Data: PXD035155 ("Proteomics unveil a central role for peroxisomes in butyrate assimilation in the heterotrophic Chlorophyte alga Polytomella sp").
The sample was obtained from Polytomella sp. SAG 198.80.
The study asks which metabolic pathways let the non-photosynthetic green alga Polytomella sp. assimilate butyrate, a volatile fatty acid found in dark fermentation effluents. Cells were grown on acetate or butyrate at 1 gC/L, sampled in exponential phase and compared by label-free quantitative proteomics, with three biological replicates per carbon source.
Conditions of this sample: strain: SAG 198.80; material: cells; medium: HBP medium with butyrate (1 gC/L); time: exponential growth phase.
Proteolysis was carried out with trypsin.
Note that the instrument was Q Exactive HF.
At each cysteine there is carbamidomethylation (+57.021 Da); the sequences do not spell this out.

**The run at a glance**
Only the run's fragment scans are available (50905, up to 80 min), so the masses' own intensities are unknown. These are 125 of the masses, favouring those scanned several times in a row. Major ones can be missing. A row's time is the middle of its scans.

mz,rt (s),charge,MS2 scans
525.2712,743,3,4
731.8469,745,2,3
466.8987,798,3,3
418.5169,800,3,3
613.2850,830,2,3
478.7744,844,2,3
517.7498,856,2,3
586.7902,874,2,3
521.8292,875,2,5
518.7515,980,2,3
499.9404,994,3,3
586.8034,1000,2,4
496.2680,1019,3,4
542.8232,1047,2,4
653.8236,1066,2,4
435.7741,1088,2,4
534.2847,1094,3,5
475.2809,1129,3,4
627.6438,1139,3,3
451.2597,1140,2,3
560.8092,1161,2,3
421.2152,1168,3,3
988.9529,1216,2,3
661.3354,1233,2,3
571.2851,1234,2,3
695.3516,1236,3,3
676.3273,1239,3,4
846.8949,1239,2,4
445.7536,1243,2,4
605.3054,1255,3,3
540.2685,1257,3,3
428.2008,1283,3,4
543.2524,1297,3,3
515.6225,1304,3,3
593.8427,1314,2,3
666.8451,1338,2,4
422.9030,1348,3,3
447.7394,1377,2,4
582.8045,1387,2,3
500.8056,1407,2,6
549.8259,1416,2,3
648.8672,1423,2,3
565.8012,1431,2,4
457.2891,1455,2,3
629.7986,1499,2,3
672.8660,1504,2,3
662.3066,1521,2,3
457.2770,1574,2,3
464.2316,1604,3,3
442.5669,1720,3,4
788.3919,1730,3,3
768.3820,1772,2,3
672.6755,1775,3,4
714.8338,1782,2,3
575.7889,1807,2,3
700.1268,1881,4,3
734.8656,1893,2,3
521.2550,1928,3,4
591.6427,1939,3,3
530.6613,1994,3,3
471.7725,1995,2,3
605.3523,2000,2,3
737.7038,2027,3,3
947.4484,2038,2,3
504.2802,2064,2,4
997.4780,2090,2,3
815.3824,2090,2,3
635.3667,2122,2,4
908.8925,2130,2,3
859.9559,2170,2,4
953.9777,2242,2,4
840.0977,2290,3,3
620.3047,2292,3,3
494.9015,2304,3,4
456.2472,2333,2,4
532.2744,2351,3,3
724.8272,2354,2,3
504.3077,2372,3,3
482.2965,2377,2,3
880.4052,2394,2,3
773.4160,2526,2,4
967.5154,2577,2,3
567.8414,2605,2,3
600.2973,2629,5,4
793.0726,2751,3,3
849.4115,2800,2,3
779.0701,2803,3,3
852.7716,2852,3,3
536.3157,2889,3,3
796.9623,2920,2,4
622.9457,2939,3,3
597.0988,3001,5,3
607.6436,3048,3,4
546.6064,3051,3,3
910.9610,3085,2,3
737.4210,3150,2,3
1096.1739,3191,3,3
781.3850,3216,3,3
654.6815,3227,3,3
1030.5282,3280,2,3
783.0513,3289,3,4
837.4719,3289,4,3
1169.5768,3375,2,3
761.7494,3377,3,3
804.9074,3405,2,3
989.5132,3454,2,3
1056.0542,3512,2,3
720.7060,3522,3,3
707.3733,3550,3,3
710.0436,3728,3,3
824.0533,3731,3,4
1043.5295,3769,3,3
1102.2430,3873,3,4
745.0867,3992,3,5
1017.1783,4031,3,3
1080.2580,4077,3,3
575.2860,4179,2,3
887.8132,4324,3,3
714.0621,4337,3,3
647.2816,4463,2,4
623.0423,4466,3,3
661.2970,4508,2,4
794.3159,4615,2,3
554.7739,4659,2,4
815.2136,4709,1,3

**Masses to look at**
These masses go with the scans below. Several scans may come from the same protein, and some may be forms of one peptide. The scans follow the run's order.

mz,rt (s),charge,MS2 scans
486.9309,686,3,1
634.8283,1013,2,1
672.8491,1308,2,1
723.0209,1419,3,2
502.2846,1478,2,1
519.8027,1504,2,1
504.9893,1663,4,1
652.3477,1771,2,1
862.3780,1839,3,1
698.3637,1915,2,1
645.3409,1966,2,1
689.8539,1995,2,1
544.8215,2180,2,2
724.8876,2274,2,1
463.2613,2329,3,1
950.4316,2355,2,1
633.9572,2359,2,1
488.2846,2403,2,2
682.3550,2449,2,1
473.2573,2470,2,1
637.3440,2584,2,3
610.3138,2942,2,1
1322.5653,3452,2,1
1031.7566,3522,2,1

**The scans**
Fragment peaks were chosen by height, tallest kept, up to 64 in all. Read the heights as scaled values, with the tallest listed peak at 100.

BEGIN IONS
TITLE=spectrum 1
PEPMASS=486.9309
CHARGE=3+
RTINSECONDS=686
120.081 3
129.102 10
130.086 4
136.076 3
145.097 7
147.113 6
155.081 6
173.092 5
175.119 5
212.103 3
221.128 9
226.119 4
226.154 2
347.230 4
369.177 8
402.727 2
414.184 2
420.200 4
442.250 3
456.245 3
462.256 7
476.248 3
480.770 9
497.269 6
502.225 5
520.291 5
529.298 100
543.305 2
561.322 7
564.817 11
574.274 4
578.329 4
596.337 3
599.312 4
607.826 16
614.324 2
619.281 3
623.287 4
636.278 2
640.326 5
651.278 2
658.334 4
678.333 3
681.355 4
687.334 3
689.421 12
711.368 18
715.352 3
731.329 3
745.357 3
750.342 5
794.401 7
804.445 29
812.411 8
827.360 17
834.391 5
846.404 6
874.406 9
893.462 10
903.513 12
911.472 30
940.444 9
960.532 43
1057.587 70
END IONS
Likeliest peptide: ATASAPGVDKVDTVK
Conf.: 99%
Other contenders: none
Source protein: Uncharacterized protein (PPAR00522_LOCUS20504, A0A7S0YRM5, Polytomella parva)
Peak labels:
129.102  y1-H2O
130.086  y1-NH3
145.097  a2
147.113  y1
155.081  b2-H2O
173.092  b2
226.119  b3-H2O
347.230  y3
369.177  PGVD internal
402.727  y7 2+
462.256  y4
480.770  y9 2+
497.269  PGVDK internal
520.291  y10-H2O 2+
529.298  y10 2+
561.322  y5
564.817  y11 2+
596.337  PGVDKV internal
689.421  y6
804.445  y7
903.513  y8
960.532  y9
1057.587  y10

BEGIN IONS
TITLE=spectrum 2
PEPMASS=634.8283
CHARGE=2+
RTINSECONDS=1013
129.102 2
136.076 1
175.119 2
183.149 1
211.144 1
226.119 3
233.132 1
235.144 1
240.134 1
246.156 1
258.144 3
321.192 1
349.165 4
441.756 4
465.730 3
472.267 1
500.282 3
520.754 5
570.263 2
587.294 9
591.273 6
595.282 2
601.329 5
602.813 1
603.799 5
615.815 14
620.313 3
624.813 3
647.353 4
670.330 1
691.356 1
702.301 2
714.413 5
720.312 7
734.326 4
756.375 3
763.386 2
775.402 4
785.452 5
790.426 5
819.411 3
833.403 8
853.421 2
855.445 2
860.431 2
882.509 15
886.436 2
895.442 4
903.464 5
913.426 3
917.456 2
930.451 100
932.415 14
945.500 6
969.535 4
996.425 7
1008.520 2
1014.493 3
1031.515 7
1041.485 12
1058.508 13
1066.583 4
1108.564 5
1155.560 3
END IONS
Likeliest peptide: LPQPLESEEAR
Conf.: 99%
Other contenders: none
Source protein: Lysine--tRNA ligase (PPAR00522_LOCUS17326, A0A7S0YMZ5, Polytomella parva)
Peak labels:
175.119  y1
183.149  a2
211.144  b2
226.119  PQ internal
246.156  y2
321.192  b3-H2O
465.730  y8 2+
520.754  y9-H2O 2+
591.273  y5
702.301  y6-H2O
720.312  y6
833.403  y7
913.426  y8-NH3
930.451  y8
1041.485  y9-NH3
1058.508  y9
1155.560  y10

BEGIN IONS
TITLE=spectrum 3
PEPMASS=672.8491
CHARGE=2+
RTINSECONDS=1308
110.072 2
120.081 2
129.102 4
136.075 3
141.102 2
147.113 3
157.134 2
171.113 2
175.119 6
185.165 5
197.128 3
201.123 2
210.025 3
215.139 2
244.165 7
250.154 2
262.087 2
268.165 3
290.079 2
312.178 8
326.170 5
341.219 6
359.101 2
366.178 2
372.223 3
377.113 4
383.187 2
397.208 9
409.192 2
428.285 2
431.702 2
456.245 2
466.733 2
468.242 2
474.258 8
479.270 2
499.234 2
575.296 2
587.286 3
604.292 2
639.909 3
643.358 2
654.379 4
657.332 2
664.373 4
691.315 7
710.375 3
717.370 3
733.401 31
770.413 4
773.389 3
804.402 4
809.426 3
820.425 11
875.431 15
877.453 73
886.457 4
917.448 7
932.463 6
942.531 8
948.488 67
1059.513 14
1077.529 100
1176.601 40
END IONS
Likeliest peptide: unassigned

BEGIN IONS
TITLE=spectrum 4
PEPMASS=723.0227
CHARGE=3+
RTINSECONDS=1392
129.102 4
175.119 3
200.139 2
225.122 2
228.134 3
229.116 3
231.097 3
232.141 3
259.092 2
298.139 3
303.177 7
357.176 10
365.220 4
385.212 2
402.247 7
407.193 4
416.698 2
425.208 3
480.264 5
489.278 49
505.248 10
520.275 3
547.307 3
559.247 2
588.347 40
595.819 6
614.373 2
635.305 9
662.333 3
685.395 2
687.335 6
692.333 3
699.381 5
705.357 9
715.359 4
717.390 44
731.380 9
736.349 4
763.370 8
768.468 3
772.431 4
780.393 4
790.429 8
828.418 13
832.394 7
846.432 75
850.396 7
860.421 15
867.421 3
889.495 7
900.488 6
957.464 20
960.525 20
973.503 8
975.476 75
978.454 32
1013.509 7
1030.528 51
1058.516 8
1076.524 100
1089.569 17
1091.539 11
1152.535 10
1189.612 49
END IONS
Likeliest peptide: YKDIDAGSQLTEEEVSVAGR
Conf.: 99%
Other contenders: none
Source protein: Lysine--tRNA ligase (PPAR00522_LOCUS17326, A0A7S0YMZ5, Polytomella parva)
Peak labels:
175.119  y1
228.134  VAG internal
229.116  DI internal
231.097  TE internal
232.141  y2
259.092  EE internal
303.177  y3
357.176  IDAG internal
402.247  y4
407.193  b3
416.698  b8-H2O 2+
489.278  y5
520.275  b4
588.347  y6
635.305  b5
699.381  y7-H2O
717.390  y7
763.370  b7
828.418  y8-H2O
846.432  y8
850.396  b8
957.464  y9-H2O
975.476  y9
978.454  b9
1058.516  y10-H2O
1076.524  y10
1091.539  b10
1189.612  y11

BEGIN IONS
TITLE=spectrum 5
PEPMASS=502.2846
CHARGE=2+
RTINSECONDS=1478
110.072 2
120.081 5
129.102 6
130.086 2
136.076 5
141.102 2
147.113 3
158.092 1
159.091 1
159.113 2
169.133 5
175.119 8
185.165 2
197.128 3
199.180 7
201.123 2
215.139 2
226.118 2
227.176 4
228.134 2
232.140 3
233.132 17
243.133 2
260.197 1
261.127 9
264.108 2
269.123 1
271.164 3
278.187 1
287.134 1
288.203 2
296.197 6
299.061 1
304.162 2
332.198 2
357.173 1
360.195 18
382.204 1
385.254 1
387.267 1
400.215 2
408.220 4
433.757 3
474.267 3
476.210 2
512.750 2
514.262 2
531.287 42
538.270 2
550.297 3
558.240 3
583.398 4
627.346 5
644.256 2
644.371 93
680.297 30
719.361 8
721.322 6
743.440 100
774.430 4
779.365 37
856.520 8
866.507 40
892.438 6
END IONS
Likeliest peptide: M[+15.9949]LVIGGLER
Conf.: 99%
Other contenders: none
Source protein: Lysine--tRNA ligase (PPAR00522_LOCUS17326, A0A7S0YMZ5, Polytomella parva)
Peak labels:
158.092  y1-NH3
175.119  y1
197.128  b2-CH4SO
215.139  LE-CO internal
228.134  IGG internal
233.132  a2
243.133  LE internal
261.127  b2
287.134  y2-NH3
296.197  b3-CH4SO
304.162  y2
332.198  a3
360.195  b3
400.215  y3-NH3
474.267  y4
514.262  y5-NH3
531.287  y5
627.346  y6-NH3
644.371  y6
743.440  y7
856.520  y8

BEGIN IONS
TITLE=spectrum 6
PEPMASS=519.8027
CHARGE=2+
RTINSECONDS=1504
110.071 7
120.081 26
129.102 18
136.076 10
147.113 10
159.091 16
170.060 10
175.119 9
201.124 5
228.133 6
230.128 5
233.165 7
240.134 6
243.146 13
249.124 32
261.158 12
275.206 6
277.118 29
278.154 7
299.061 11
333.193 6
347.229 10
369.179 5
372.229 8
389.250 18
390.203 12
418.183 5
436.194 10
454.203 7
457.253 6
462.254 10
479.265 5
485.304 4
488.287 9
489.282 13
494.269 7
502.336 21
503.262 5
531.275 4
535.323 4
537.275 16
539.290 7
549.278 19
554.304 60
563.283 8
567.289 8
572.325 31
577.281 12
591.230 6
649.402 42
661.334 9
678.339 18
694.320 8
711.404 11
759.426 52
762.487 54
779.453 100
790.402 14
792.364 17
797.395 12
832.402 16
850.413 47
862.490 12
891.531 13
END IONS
Likeliest peptide: FELFINKK
Conf.: 99%
Other contenders: none
Source protein: Lysine--tRNA ligase (PPAR00522_LOCUS17326, A0A7S0YMZ5, Polytomella parva)
Peak labels:
120.081  immonium F
129.102  y1-H2O
147.113  y1
249.124  a2
275.206  y2
277.118  b2
389.250  y3
390.203  b3
485.304  y4-NH3
488.287  LFIN internal
502.336  y4
537.275  b4
649.402  y5
762.487  y6
891.531  y7
Probably mixed in: HGATSIINLELM[+15.9949]PKPPANR, charge 4, m/z 519.53; its peaks: y1 175.119, b5 454.203, y4 457.253, y5 554.304, b6 567.289, y7 779.453

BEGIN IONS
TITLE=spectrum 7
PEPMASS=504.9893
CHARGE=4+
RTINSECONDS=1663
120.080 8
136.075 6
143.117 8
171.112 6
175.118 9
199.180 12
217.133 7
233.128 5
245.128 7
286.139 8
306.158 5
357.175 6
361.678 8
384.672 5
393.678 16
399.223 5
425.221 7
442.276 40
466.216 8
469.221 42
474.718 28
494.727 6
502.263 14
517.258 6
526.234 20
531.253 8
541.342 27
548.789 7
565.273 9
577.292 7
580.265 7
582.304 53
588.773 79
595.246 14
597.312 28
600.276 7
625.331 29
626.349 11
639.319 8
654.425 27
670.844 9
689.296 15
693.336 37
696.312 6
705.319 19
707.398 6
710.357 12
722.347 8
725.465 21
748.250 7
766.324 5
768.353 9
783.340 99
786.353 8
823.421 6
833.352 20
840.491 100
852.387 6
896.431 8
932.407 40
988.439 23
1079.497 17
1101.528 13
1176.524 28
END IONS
Likeliest peptide: PFVTHHNDLDMQLYMR
Conf.: 99%
Other contenders: none
Source protein: Lysine--tRNA ligase (PPAR00522_LOCUS17326, A0A7S0YMZ5, Polytomella parva)
Peak labels:
120.080  immonium F
136.075  immonium Y
175.118  y1
217.133  a2
245.128  b2
306.158  y2
469.221  y3
474.718  b8 2+
565.273  y4-NH3
580.265  b10-NH3 2+
582.304  b5
588.773  b10 2+
693.336  y5-NH3
710.357  y5

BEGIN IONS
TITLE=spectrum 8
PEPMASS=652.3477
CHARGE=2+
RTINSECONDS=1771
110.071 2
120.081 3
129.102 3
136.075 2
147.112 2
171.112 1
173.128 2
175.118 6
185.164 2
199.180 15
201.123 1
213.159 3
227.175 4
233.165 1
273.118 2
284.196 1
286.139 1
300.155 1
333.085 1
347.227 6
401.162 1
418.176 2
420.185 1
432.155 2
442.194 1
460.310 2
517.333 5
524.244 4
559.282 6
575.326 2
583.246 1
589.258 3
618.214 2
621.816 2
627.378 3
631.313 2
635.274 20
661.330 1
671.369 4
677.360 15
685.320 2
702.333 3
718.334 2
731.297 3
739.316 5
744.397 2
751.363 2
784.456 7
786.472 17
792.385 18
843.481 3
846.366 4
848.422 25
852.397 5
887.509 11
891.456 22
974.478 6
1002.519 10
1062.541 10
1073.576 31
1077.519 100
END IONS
Likeliest peptide: LIGEVDCGISLK
Conf.: 99%
Other contenders: none
Source protein: Homoserine kinase (PPAR00522_LOCUS14099, A0A7S0V4A6, Polytomella parva)
Peak labels:
129.102  y1-H2O
147.112  y1
171.112  IG internal
173.128  IS-CO internal
199.180  a2
201.123  IS internal
227.175  b2
284.196  b3
286.139  GEV internal
300.155  IGE internal
333.085  DCG internal
347.227  y3
401.162  GEVD internal
418.176  CGIS internal
432.155  VDCG internal
460.310  y4
517.333  y5
677.360  y6
792.385  y7
891.456  y8
1077.519  y10

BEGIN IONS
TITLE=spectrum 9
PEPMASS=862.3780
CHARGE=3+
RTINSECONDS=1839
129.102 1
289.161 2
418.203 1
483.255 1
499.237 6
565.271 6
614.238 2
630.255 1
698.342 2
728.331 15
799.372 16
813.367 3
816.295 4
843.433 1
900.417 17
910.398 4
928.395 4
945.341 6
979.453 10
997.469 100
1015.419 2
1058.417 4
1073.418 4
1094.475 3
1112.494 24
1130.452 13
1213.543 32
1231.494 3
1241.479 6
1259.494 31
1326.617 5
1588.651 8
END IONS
Likeliest peptide: ADKPASQDDSDEITDPTAYFENR
Conf.: 99%
Other contenders: none
Source protein: Lysine--tRNA ligase (PPAR00522_LOCUS17326, A0A7S0YMZ5, Polytomella parva)
Peak labels:
289.161  y2
418.203  y3
483.255  b5
499.237  y8 2+
565.271  y4
614.238  PASQDD internal
630.255  b12 2+
698.342  b7
728.331  y5
799.372  y6
813.367  b8
900.417  y7
928.395  b9
979.453  y8-H2O
997.469  y8
1015.419  b10
1094.475  y9-H2O
1112.494  y9
1130.452  b11
1213.543  y10
1231.494  a12
1241.479  b12-H2O
1259.494  b12
1326.617  y11
1588.651  b15

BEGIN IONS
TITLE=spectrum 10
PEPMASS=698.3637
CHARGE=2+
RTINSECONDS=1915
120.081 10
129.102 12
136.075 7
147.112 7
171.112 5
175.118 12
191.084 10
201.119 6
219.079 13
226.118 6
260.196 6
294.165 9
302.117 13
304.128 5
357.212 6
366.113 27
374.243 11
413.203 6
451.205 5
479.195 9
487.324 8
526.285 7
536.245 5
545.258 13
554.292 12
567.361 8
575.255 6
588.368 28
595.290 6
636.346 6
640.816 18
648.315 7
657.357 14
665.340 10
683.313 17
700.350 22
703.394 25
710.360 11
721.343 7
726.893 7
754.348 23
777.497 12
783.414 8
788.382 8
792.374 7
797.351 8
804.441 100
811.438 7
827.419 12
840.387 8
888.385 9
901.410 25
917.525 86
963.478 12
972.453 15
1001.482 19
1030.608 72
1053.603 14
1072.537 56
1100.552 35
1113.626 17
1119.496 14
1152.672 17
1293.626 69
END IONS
Likeliest peptide: M[+15.9949]AM[+15.9949]LLTDTINIK
Conf.: 99%
Other contenders: none
Source protein: Lysine--tRNA ligase (PPAR00522_LOCUS17326, A0A7S0YMZ5, Polytomella parva)
Peak labels:
129.102  y1-H2O
147.112  y1
191.084  a2
219.079  b2
260.196  y2
302.117  b3-CH4SO
357.212  y3-NH3
366.113  b3
451.205  a4
479.195  b4
487.324  y4
588.368  y5
703.394  y6
804.441  y7
917.525  y8
1030.608  y9
1119.496  b10-NH3
Probably mixed in: DKVFEPIHLLGK, charge 2, m/z 698.40; its peaks: y5 567.361, y7 777.497, y9 1053.603, y10 1152.672

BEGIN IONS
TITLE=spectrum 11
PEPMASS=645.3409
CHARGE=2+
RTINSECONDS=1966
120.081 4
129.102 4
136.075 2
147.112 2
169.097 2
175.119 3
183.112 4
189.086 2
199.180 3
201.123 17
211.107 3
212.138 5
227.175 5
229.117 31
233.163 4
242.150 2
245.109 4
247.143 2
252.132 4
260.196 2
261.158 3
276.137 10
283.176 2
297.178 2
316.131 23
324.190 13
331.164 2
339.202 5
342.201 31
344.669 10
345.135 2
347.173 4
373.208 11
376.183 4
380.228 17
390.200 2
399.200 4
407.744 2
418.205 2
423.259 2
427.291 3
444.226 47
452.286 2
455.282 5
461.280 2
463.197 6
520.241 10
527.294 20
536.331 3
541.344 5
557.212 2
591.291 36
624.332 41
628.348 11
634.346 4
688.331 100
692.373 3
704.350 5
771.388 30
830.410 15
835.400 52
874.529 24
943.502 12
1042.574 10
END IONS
Likeliest peptide: EVLLFPAM[+15.9949]KPE
Conf.: 99%
Other contenders: none
Source protein: Lysine--tRNA ligase (PPAR00522_LOCUS17326, A0A7S0YMZ5, Polytomella parva)
Peak labels:
120.081  immonium F
169.097  PA internal
199.180  LL-CO internal
201.123  a2
211.107  b2-H2O
227.175  LL internal
229.117  b2
233.163  LF-CO internal
245.109  y2
261.158  LF internal
276.137  M[+15.9949]K internal
316.131  PAM[+15.9949] internal
324.190  b3-H2O
342.201  b3
344.669  y6 2+
347.173  AM[+15.9949]K internal
373.208  y3
418.205  y7 2+
427.291  a4
444.226  PAM[+15.9949]K internal
455.282  b4
463.197  FPAM[+15.9949] internal
520.241  y4
624.332  y6-CH4SO
688.331  y6
835.400  y7

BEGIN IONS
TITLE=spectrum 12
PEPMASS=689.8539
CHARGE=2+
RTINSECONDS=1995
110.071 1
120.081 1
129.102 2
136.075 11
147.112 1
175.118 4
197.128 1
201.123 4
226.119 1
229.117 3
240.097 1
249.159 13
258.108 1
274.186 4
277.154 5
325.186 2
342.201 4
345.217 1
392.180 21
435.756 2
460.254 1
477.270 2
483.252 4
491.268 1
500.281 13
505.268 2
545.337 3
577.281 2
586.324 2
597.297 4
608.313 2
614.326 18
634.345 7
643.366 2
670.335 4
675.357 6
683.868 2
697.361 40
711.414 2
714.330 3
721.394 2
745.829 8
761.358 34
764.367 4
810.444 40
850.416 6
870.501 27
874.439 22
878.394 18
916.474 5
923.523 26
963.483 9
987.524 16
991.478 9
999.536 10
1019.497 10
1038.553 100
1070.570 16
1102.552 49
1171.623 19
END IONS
Likeliest peptide: YLDLIM[+15.9949]NPEVR
Conf.: 99%
Other contenders: none
Source protein: Lysine--tRNA ligase (PPAR00522_LOCUS17326, A0A7S0YMZ5, Polytomella parva)
Peak labels:
136.075  immonium Y
175.118  y1
249.159  a2
274.186  y2
277.154  b2
342.201  LDL internal
392.180  b3
477.270  a4
483.252  y4-NH3
500.281  y4
505.268  b4
597.297  y5-NH3
614.326  y5
697.361  y6-CH4SO
761.358  y6
810.444  y7-CH4SO
874.439  y7
923.523  y8-CH4SO
987.524  y8
1038.553  y9-CH4SO
1102.552  y9

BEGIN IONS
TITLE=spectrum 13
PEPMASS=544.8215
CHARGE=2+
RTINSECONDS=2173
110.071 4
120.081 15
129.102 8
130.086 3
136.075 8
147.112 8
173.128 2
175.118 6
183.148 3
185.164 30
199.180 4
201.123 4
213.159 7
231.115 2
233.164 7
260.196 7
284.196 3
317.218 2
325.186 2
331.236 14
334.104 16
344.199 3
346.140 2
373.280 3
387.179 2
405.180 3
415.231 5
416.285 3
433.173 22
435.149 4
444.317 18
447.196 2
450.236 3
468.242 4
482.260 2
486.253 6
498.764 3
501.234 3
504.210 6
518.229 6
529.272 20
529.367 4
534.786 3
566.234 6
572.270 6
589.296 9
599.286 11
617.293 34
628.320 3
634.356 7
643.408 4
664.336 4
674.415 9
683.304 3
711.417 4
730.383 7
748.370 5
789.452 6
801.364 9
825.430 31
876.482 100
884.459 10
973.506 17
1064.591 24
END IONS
Likeliest peptide: LVSDMVLAIK
Conf.: 99%
Other contenders: none
Source protein: Lysine--tRNA ligase (PPAR00522_LOCUS17326, A0A7S0YMZ5, Polytomella parva)
Peak labels:
129.102  y1-H2O
130.086  y1-NH3
147.112  y1
185.164  a2
213.159  b2
260.196  y2
284.196  VLA internal
331.236  y3
334.104  SDM internal
344.199  MVL internal
346.140  DMV internal
433.173  VSDM internal
444.317  y4
789.452  y7
876.482  y8

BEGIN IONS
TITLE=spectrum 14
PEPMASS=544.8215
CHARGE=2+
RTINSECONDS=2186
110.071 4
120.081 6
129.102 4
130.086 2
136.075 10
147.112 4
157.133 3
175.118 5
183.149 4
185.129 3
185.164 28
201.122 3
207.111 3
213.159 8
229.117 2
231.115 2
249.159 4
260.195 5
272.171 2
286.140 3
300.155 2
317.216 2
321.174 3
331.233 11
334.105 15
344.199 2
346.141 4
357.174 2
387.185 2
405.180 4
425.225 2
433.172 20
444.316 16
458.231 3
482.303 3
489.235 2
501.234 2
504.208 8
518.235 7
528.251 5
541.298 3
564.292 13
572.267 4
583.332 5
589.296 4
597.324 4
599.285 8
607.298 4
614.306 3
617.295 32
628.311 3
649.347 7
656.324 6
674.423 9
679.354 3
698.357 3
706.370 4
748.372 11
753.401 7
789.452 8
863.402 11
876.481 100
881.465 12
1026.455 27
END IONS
Same precursor as scan 13 and at about the same time. Shared peaks include that scan's b2, y1, y2, y3, y4, y7 and y8.
Likeliest peptide: LVSDMVLAIK
Conf.: 99%
Other contenders: none
Source protein: Lysine--tRNA ligase (PPAR00522_LOCUS17326, A0A7S0YMZ5, Polytomella parva)
Peak labels:
129.102  y1-H2O
130.086  y1-NH3
147.112  y1
185.164  a2
213.159  b2
260.195  y2
331.233  y3
334.105  SDM internal
344.199  MVL internal
346.141  DMV internal
433.172  VSDM internal
444.316  y4
528.251  b5-H2O
674.423  y6
789.452  y7
876.481  y8

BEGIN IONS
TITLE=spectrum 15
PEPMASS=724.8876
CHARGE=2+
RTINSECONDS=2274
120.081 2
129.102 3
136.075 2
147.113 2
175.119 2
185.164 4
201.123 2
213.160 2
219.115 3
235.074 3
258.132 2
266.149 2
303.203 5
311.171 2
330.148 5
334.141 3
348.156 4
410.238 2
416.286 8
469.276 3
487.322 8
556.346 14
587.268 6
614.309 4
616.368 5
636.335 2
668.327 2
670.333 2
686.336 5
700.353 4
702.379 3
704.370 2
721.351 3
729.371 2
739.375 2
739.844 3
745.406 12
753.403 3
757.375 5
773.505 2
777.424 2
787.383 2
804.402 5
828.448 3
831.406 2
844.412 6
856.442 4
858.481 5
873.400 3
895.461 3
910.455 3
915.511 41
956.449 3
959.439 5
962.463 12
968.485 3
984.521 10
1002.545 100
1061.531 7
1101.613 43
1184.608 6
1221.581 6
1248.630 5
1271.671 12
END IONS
Likeliest peptide: ISM[+15.9949]VSGLEEALGVK
Conf.: 99%
Other contenders: none
Source protein: Lysine--tRNA ligase (PPAR00522_LOCUS17326, A0A7S0YMZ5, Polytomella parva)
Peak labels:
129.102  y1-H2O
147.113  y1
201.123  b2
235.074  SM[+15.9949] internal
303.203  y3
330.148  b3-H2O
334.141  SM[+15.9949]V internal
348.156  b3
416.286  y4
487.322  y5
616.368  y6
704.370  b7
745.406  y7
858.481  y8
915.511  y9
962.463  b9
984.521  y10-H2O
1002.545  y10
1101.613  y11
1248.630  y12

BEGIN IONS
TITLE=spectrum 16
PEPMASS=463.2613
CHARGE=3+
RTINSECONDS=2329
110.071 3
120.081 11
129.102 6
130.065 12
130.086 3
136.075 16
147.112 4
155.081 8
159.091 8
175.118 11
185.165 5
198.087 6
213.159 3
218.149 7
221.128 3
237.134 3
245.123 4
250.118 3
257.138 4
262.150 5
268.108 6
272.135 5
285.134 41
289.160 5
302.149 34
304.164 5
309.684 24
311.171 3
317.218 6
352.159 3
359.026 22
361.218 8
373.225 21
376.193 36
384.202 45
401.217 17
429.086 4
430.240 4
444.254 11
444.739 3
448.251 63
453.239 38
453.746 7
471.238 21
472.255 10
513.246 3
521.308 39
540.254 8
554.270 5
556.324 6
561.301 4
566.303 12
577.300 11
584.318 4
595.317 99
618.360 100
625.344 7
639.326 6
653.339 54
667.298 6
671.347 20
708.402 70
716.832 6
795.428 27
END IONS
Likeliest peptide: FHVSISVPGFVAK
Conf.: 99%
Other contenders: none
Source protein: Lysine--tRNA ligase (PPAR00522_LOCUS17326, A0A7S0YMZ5, Polytomella parva)
Peak labels:
110.071  immonium H
120.081  immonium F
129.102  y1-H2O
130.086  y1-NH3
147.112  y1
218.149  y2
257.138  a2
285.134  b2
302.149  PGF internal
304.164  GFV internal
309.684  y6 2+
317.218  y3
384.202  b3
401.217  VPGF internal
453.746  b9-H2O 2+
471.238  b4
472.255  PGFVA internal
521.308  y5
556.324  a5
566.303  b5-H2O
584.318  b5
618.360  y6
653.339  b6-H2O
671.347  b6

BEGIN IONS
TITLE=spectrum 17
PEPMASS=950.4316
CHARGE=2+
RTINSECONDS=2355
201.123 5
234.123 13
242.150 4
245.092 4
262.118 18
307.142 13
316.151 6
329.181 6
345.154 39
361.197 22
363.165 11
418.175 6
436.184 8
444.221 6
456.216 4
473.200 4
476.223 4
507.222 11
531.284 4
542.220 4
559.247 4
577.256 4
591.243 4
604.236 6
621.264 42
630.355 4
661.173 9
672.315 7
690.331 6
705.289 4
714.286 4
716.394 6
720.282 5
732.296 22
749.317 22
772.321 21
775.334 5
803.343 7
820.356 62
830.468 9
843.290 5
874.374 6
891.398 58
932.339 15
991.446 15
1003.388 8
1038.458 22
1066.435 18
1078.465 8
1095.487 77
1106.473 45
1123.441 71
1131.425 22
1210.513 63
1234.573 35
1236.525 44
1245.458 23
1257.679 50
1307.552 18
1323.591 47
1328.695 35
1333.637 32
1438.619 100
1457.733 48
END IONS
Likeliest peptide: NFTVDLDGFAAQNAECK
Conf.: 99%
Other contenders: none
Source protein: Lysine--tRNA ligase (PPAR00522_LOCUS17326, A0A7S0YMZ5, Polytomella parva)
Peak labels:
201.123  TV internal
234.123  a2
245.092  b2-NH3
262.118  b2
307.142  y2
316.151  TVD internal
345.154  b3-H2O
363.165  b3
418.175  y3-H2O
436.184  y3
444.221  b4-H2O
507.222  y4
559.247  b5-H2O
577.256  b5
604.236  y5-NH3
621.264  y5
732.296  y6-NH3
749.317  y6
820.356  y7
874.374  y8-NH3
891.398  y8
991.446  b9-H2O
1038.458  y9
1078.465  y10-NH3
1095.487  y10
1210.513  y11
1323.591  y12
1438.619  y13

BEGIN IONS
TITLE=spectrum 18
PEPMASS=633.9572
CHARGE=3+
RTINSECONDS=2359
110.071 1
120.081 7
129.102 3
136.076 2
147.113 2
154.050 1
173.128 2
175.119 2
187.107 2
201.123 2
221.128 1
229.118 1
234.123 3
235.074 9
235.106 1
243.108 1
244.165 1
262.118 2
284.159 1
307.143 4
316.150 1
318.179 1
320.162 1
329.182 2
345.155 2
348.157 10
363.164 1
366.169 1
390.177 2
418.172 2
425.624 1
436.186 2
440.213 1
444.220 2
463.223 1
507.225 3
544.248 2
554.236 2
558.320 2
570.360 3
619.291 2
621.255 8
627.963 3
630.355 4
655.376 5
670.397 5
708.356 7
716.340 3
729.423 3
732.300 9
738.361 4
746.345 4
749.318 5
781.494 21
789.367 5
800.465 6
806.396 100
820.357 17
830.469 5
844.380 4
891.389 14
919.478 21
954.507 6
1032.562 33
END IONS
Same neutral mass as scan 17, at another charge and at about the same time. Recurring here: that scan's b3, y2, y3, y4, y5, y6, y7 and y8.
Likeliest peptide: NFTVDLDGFAAQNAECK
Conf.: 99%
Other contenders: none
Source protein: Lysine--tRNA ligase (PPAR00522_LOCUS17326, A0A7S0YMZ5, Polytomella parva)
Peak labels:
120.081  immonium F
129.102  y1-H2O
147.113  y1
234.123  a2
262.118  b2
307.143  y2
316.150  TVD internal
345.155  b3-H2O
363.164  b3
418.172  y3-H2O
436.186  y3
444.220  b4-H2O
507.225  y4
621.255  y5
627.963  precursor-H2O 3+
732.300  y6-NH3
749.318  y6
820.357  y7
844.380  b8-H2O
891.389  y8
Probably mixed in: SM[+15.9949]LLPNCLFR, charge 2, m/z 633.82; its peaks: y1 175.119, b2 235.074, b3 348.157, y6 806.396, y7 919.478, y8 1032.562

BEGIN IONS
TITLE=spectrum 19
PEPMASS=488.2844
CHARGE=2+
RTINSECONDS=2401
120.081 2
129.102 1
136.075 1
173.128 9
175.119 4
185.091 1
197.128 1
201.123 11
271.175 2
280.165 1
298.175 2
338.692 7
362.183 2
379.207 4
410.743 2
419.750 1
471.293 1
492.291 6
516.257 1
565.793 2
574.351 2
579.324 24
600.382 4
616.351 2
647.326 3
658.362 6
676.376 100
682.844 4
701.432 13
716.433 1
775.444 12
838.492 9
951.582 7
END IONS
Likeliest peptide: SLVPSIFGR
Conf.: 99%
Other contenders: none
Source protein: Uncharacterized protein (PPAR00522_LOCUS12979, A0A7S0YLY9, Polytomella parva)
Peak labels:
120.081  immonium F
173.128  a2
175.119  y1
185.091  PS internal
197.128  VP internal
201.123  b2
280.165  PSI-H2O internal
298.175  PSI internal
338.692  y6 2+
362.183  y3-NH3
379.207  y3
492.291  y4
579.324  y5
658.362  y6-H2O
676.376  y6
775.444  y7

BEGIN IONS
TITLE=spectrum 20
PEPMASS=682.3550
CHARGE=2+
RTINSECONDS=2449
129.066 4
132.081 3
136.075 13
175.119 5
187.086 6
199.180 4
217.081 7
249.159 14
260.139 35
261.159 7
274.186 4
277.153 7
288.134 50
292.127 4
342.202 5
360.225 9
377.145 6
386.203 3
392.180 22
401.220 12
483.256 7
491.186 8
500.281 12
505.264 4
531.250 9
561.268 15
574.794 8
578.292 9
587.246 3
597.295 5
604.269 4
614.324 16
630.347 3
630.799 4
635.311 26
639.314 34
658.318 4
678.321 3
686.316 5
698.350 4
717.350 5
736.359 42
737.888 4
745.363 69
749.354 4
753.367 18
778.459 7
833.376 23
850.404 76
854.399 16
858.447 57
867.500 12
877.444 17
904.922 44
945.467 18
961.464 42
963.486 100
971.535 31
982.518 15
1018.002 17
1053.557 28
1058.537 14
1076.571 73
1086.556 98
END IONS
Likeliest peptide: YLDLIMNPEVR as its M+1 isotope
Conf.: 99%
Other contenders: none
Source protein: Lysine--tRNA ligase (PPAR00522_LOCUS17326, A0A7S0YMZ5, Polytomella parva)
Peak labels:
136.075  immonium Y
175.119  y1
249.159  a2
274.186  y2
277.153  b2
342.202  LDL internal
386.203  y3-NH3
392.180  b3
483.256  y4-NH3
500.281  y4
505.264  b4
597.295  y5-NH3
614.324  y5
745.363  y6
858.447  y7
971.535  y8
1086.556  y9

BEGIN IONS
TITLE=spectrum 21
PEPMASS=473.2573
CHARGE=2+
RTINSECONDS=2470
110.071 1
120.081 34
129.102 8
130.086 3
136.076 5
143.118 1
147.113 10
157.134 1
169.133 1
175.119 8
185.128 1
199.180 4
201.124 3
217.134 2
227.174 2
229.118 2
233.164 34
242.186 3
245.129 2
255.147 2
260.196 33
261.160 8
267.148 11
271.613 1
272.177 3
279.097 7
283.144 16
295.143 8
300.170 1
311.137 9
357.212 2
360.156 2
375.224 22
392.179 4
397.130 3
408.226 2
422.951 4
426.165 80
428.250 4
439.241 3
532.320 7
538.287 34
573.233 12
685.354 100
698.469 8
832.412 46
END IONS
Likeliest peptide: LFFYDLK
Conf.: 99%
Other contenders: none
Source protein: Lysine--tRNA ligase (PPAR00522_LOCUS17326, A0A7S0YMZ5, Polytomella parva)
Peak labels:
120.081  immonium F
129.102  y1-H2O
130.086  y1-NH3
136.076  immonium Y
147.113  y1
201.124  DL-CO internal
229.118  DL internal
233.164  a2
242.186  y2-H2O
260.196  y2
261.160  b2
267.148  FF-CO internal
279.097  YD internal
283.144  FY-CO internal
295.143  FF internal
311.137  FY internal
357.212  y3-H2O
375.224  y3
392.179  YDL internal
408.226  b3
426.165  FYD internal
538.287  y4
573.233  FFYD internal
685.354  y5

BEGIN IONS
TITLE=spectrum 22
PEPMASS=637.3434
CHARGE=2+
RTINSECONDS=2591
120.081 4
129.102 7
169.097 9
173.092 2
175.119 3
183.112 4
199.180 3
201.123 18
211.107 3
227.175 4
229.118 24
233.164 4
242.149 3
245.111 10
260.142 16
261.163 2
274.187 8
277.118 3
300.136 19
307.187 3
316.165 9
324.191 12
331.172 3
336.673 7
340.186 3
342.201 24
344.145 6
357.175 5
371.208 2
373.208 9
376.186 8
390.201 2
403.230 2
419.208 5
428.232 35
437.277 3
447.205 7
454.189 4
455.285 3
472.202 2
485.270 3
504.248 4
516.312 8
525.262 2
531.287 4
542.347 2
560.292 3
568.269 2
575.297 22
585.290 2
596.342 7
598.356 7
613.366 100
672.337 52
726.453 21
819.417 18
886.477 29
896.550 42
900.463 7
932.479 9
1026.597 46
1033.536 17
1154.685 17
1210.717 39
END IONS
Relative to scan 11, the neutral mass is about 16.00 Da lighter. Recurring here: that scan's b2, b3, b4, y2 and y3. Shifted by that mass, divided by the ion's charge: scan 11's y4 to 504.248, y6 to 672.337, y6 2+ to 336.673.
Likeliest peptide: EVLLFPAMKPE
Conf.: 99%
Other contenders: none
Source protein: Lysine--tRNA ligase (PPAR00522_LOCUS17326, A0A7S0YMZ5, Polytomella parva)
Peak labels:
120.081  immonium F
201.123  a2
211.107  b2-H2O
229.118  b2
245.111  y2
300.136  PAM internal
316.165  FPA internal
324.191  b3-H2O
336.673  y6 2+
342.201  b3
373.208  y3
428.232  PAMK internal
437.277  b4-H2O
447.205  FPAM internal
455.285  b4
504.248  y4
672.337  y6

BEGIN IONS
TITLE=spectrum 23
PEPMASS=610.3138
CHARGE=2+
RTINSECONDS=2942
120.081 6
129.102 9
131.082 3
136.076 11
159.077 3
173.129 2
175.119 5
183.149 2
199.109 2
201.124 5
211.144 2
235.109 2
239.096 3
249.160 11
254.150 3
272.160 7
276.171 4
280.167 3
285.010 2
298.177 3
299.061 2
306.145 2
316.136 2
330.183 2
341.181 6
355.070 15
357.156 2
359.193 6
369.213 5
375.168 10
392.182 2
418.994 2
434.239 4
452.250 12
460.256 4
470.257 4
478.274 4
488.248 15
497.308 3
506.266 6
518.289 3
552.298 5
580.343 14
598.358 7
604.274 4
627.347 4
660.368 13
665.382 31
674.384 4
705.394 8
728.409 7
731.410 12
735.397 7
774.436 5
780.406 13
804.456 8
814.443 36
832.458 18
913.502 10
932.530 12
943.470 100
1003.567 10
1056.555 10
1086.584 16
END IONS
Likeliest peptide: YIYDLMFVR
Conf.: 99%
Other contenders: none
Source protein: G10 protein (PPAR00522_LOCUS13243, A0A7S0V5F3, Polytomella parva)
Peak labels:
120.081  immonium F
136.076  immonium Y
175.119  y1
249.160  a2
392.182  IYD internal
552.298  y4
665.382  y5
780.406  y6
943.470  y7
1056.555  y8

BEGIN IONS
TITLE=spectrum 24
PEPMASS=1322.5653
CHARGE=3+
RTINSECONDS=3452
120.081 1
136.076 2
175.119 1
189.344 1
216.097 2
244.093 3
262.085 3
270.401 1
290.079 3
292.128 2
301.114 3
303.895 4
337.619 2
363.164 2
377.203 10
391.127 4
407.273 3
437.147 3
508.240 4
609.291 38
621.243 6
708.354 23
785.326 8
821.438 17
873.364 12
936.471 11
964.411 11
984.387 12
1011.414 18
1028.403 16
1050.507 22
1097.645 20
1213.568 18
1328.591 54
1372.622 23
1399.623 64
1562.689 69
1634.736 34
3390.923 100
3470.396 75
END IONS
Likeliest peptide: NEGIDM[+15.9949]THNPEFTTCEFYQAYADYNDLVTMTEK as its M+2 isotope
Conf.: 85%
Other contenders: none
Source protein: Lysine--tRNA ligase (PPAR00522_LOCUS17326, A0A7S0YMZ5, Polytomella parva)
Peak labels:
120.081  immonium F
136.076  immonium Y
216.097  a2
244.093  b2
262.085  TC internal
290.079  CE internal
292.128  YQ internal
301.114  b3
363.164  YQA internal
377.203  y3
391.127  TCE internal
437.147  CEF internal
508.240  y4
609.291  y5
708.354  y6
821.438  y7
936.471  y8
964.411  b9-CH4SO
1028.403  b9
1050.507  y9
1213.568  y10
1328.591  y11
1399.623  y12
1562.689  y13

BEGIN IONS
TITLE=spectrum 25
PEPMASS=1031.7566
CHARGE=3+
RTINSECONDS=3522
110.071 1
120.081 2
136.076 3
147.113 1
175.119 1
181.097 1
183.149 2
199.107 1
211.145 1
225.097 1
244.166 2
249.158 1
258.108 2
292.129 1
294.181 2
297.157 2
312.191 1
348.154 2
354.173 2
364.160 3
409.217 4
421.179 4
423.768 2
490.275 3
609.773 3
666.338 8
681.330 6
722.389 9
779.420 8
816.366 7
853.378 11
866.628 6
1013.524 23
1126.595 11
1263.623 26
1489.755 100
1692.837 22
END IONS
Likeliest peptide: unidentified

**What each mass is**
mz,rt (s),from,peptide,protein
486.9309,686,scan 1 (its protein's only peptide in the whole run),ATASAPGVDKVDTVK,Uncharacterized protein (A0A7S0YRM5) (rests on one peptide)
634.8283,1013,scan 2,LPQPLESEEAR,Lysine--tRNA ligase (A0A7S0YMZ5)
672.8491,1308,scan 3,no label,-
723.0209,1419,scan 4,YKDIDAGSQLTEEEVSVAGR,Lysine--tRNA ligase (A0A7S0YMZ5)
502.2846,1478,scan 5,M[+15.9949]LVIGGLER,Lysine--tRNA ligase (A0A7S0YMZ5)
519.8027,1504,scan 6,FELFINKK,Lysine--tRNA ligase (A0A7S0YMZ5)
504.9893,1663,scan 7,PFVTHHNDLDMQLYMR,Lysine--tRNA ligase (A0A7S0YMZ5)
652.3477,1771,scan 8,LIGEVDCGISLK,Homoserine kinase (A0A7S0V4A6)
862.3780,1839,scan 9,ADKPASQDDSDEITDPTAYFENR,Lysine--tRNA ligase (A0A7S0YMZ5)
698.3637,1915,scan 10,M[+15.9949]AM[+15.9949]LLTDTINIK,Lysine--tRNA ligase (A0A7S0YMZ5)
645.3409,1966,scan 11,EVLLFPAM[+15.9949]KPE,Lysine--tRNA ligase (A0A7S0YMZ5)
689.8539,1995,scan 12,YLDLIM[+15.9949]NPEVR,Lysine--tRNA ligase (A0A7S0YMZ5)
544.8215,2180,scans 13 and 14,LVSDMVLAIK,Lysine--tRNA ligase (A0A7S0YMZ5)
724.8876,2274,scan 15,ISM[+15.9949]VSGLEEALGVK,Lysine--tRNA ligase (A0A7S0YMZ5)
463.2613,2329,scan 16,FHVSISVPGFVAK,Lysine--tRNA ligase (A0A7S0YMZ5)
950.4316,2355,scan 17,NFTVDLDGFAAQNAECK,Lysine--tRNA ligase (A0A7S0YMZ5)
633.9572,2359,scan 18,NFTVDLDGFAAQNAECK,Lysine--tRNA ligase (A0A7S0YMZ5)
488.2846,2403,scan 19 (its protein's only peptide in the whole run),SLVPSIFGR,Uncharacterized protein (A0A7S0YLY9) (rests on one peptide)
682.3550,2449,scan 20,YLDLIMNPEVR as its M+1 isotope,Lysine--tRNA ligase (A0A7S0YMZ5)
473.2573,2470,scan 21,LFFYDLK,Lysine--tRNA ligase (A0A7S0YMZ5)
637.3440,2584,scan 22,EVLLFPAMKPE,Lysine--tRNA ligase (A0A7S0YMZ5)
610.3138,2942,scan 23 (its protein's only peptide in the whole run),YIYDLMFVR,G10 protein (A0A7S0V5F3) (rests on one peptide)
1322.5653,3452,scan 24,NEGIDM[+15.9949]THNPEFTTCEFYQAYADYNDLVTMTEK as its M+2 isotope,Lysine--tRNA ligase (A0A7S0YMZ5)
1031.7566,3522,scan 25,no label,-

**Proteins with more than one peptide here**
- Scans 2, 4, 5, 6, 7, 9, 10, 11, 12, 13, 14, 15, 16, 17, 18, 20, 21, 22 and 24: 15 peptides of Lysine--tRNA ligase (PPAR00522_LOCUS17326, A0A7S0YMZ5, Polytomella parva). These scans cover residues 116-138, 157-189, 200-206, 220-236, 290-300, 341-356, 365-373, 383-425, 453-477, 543-550 and 611-633 of its 633 residues.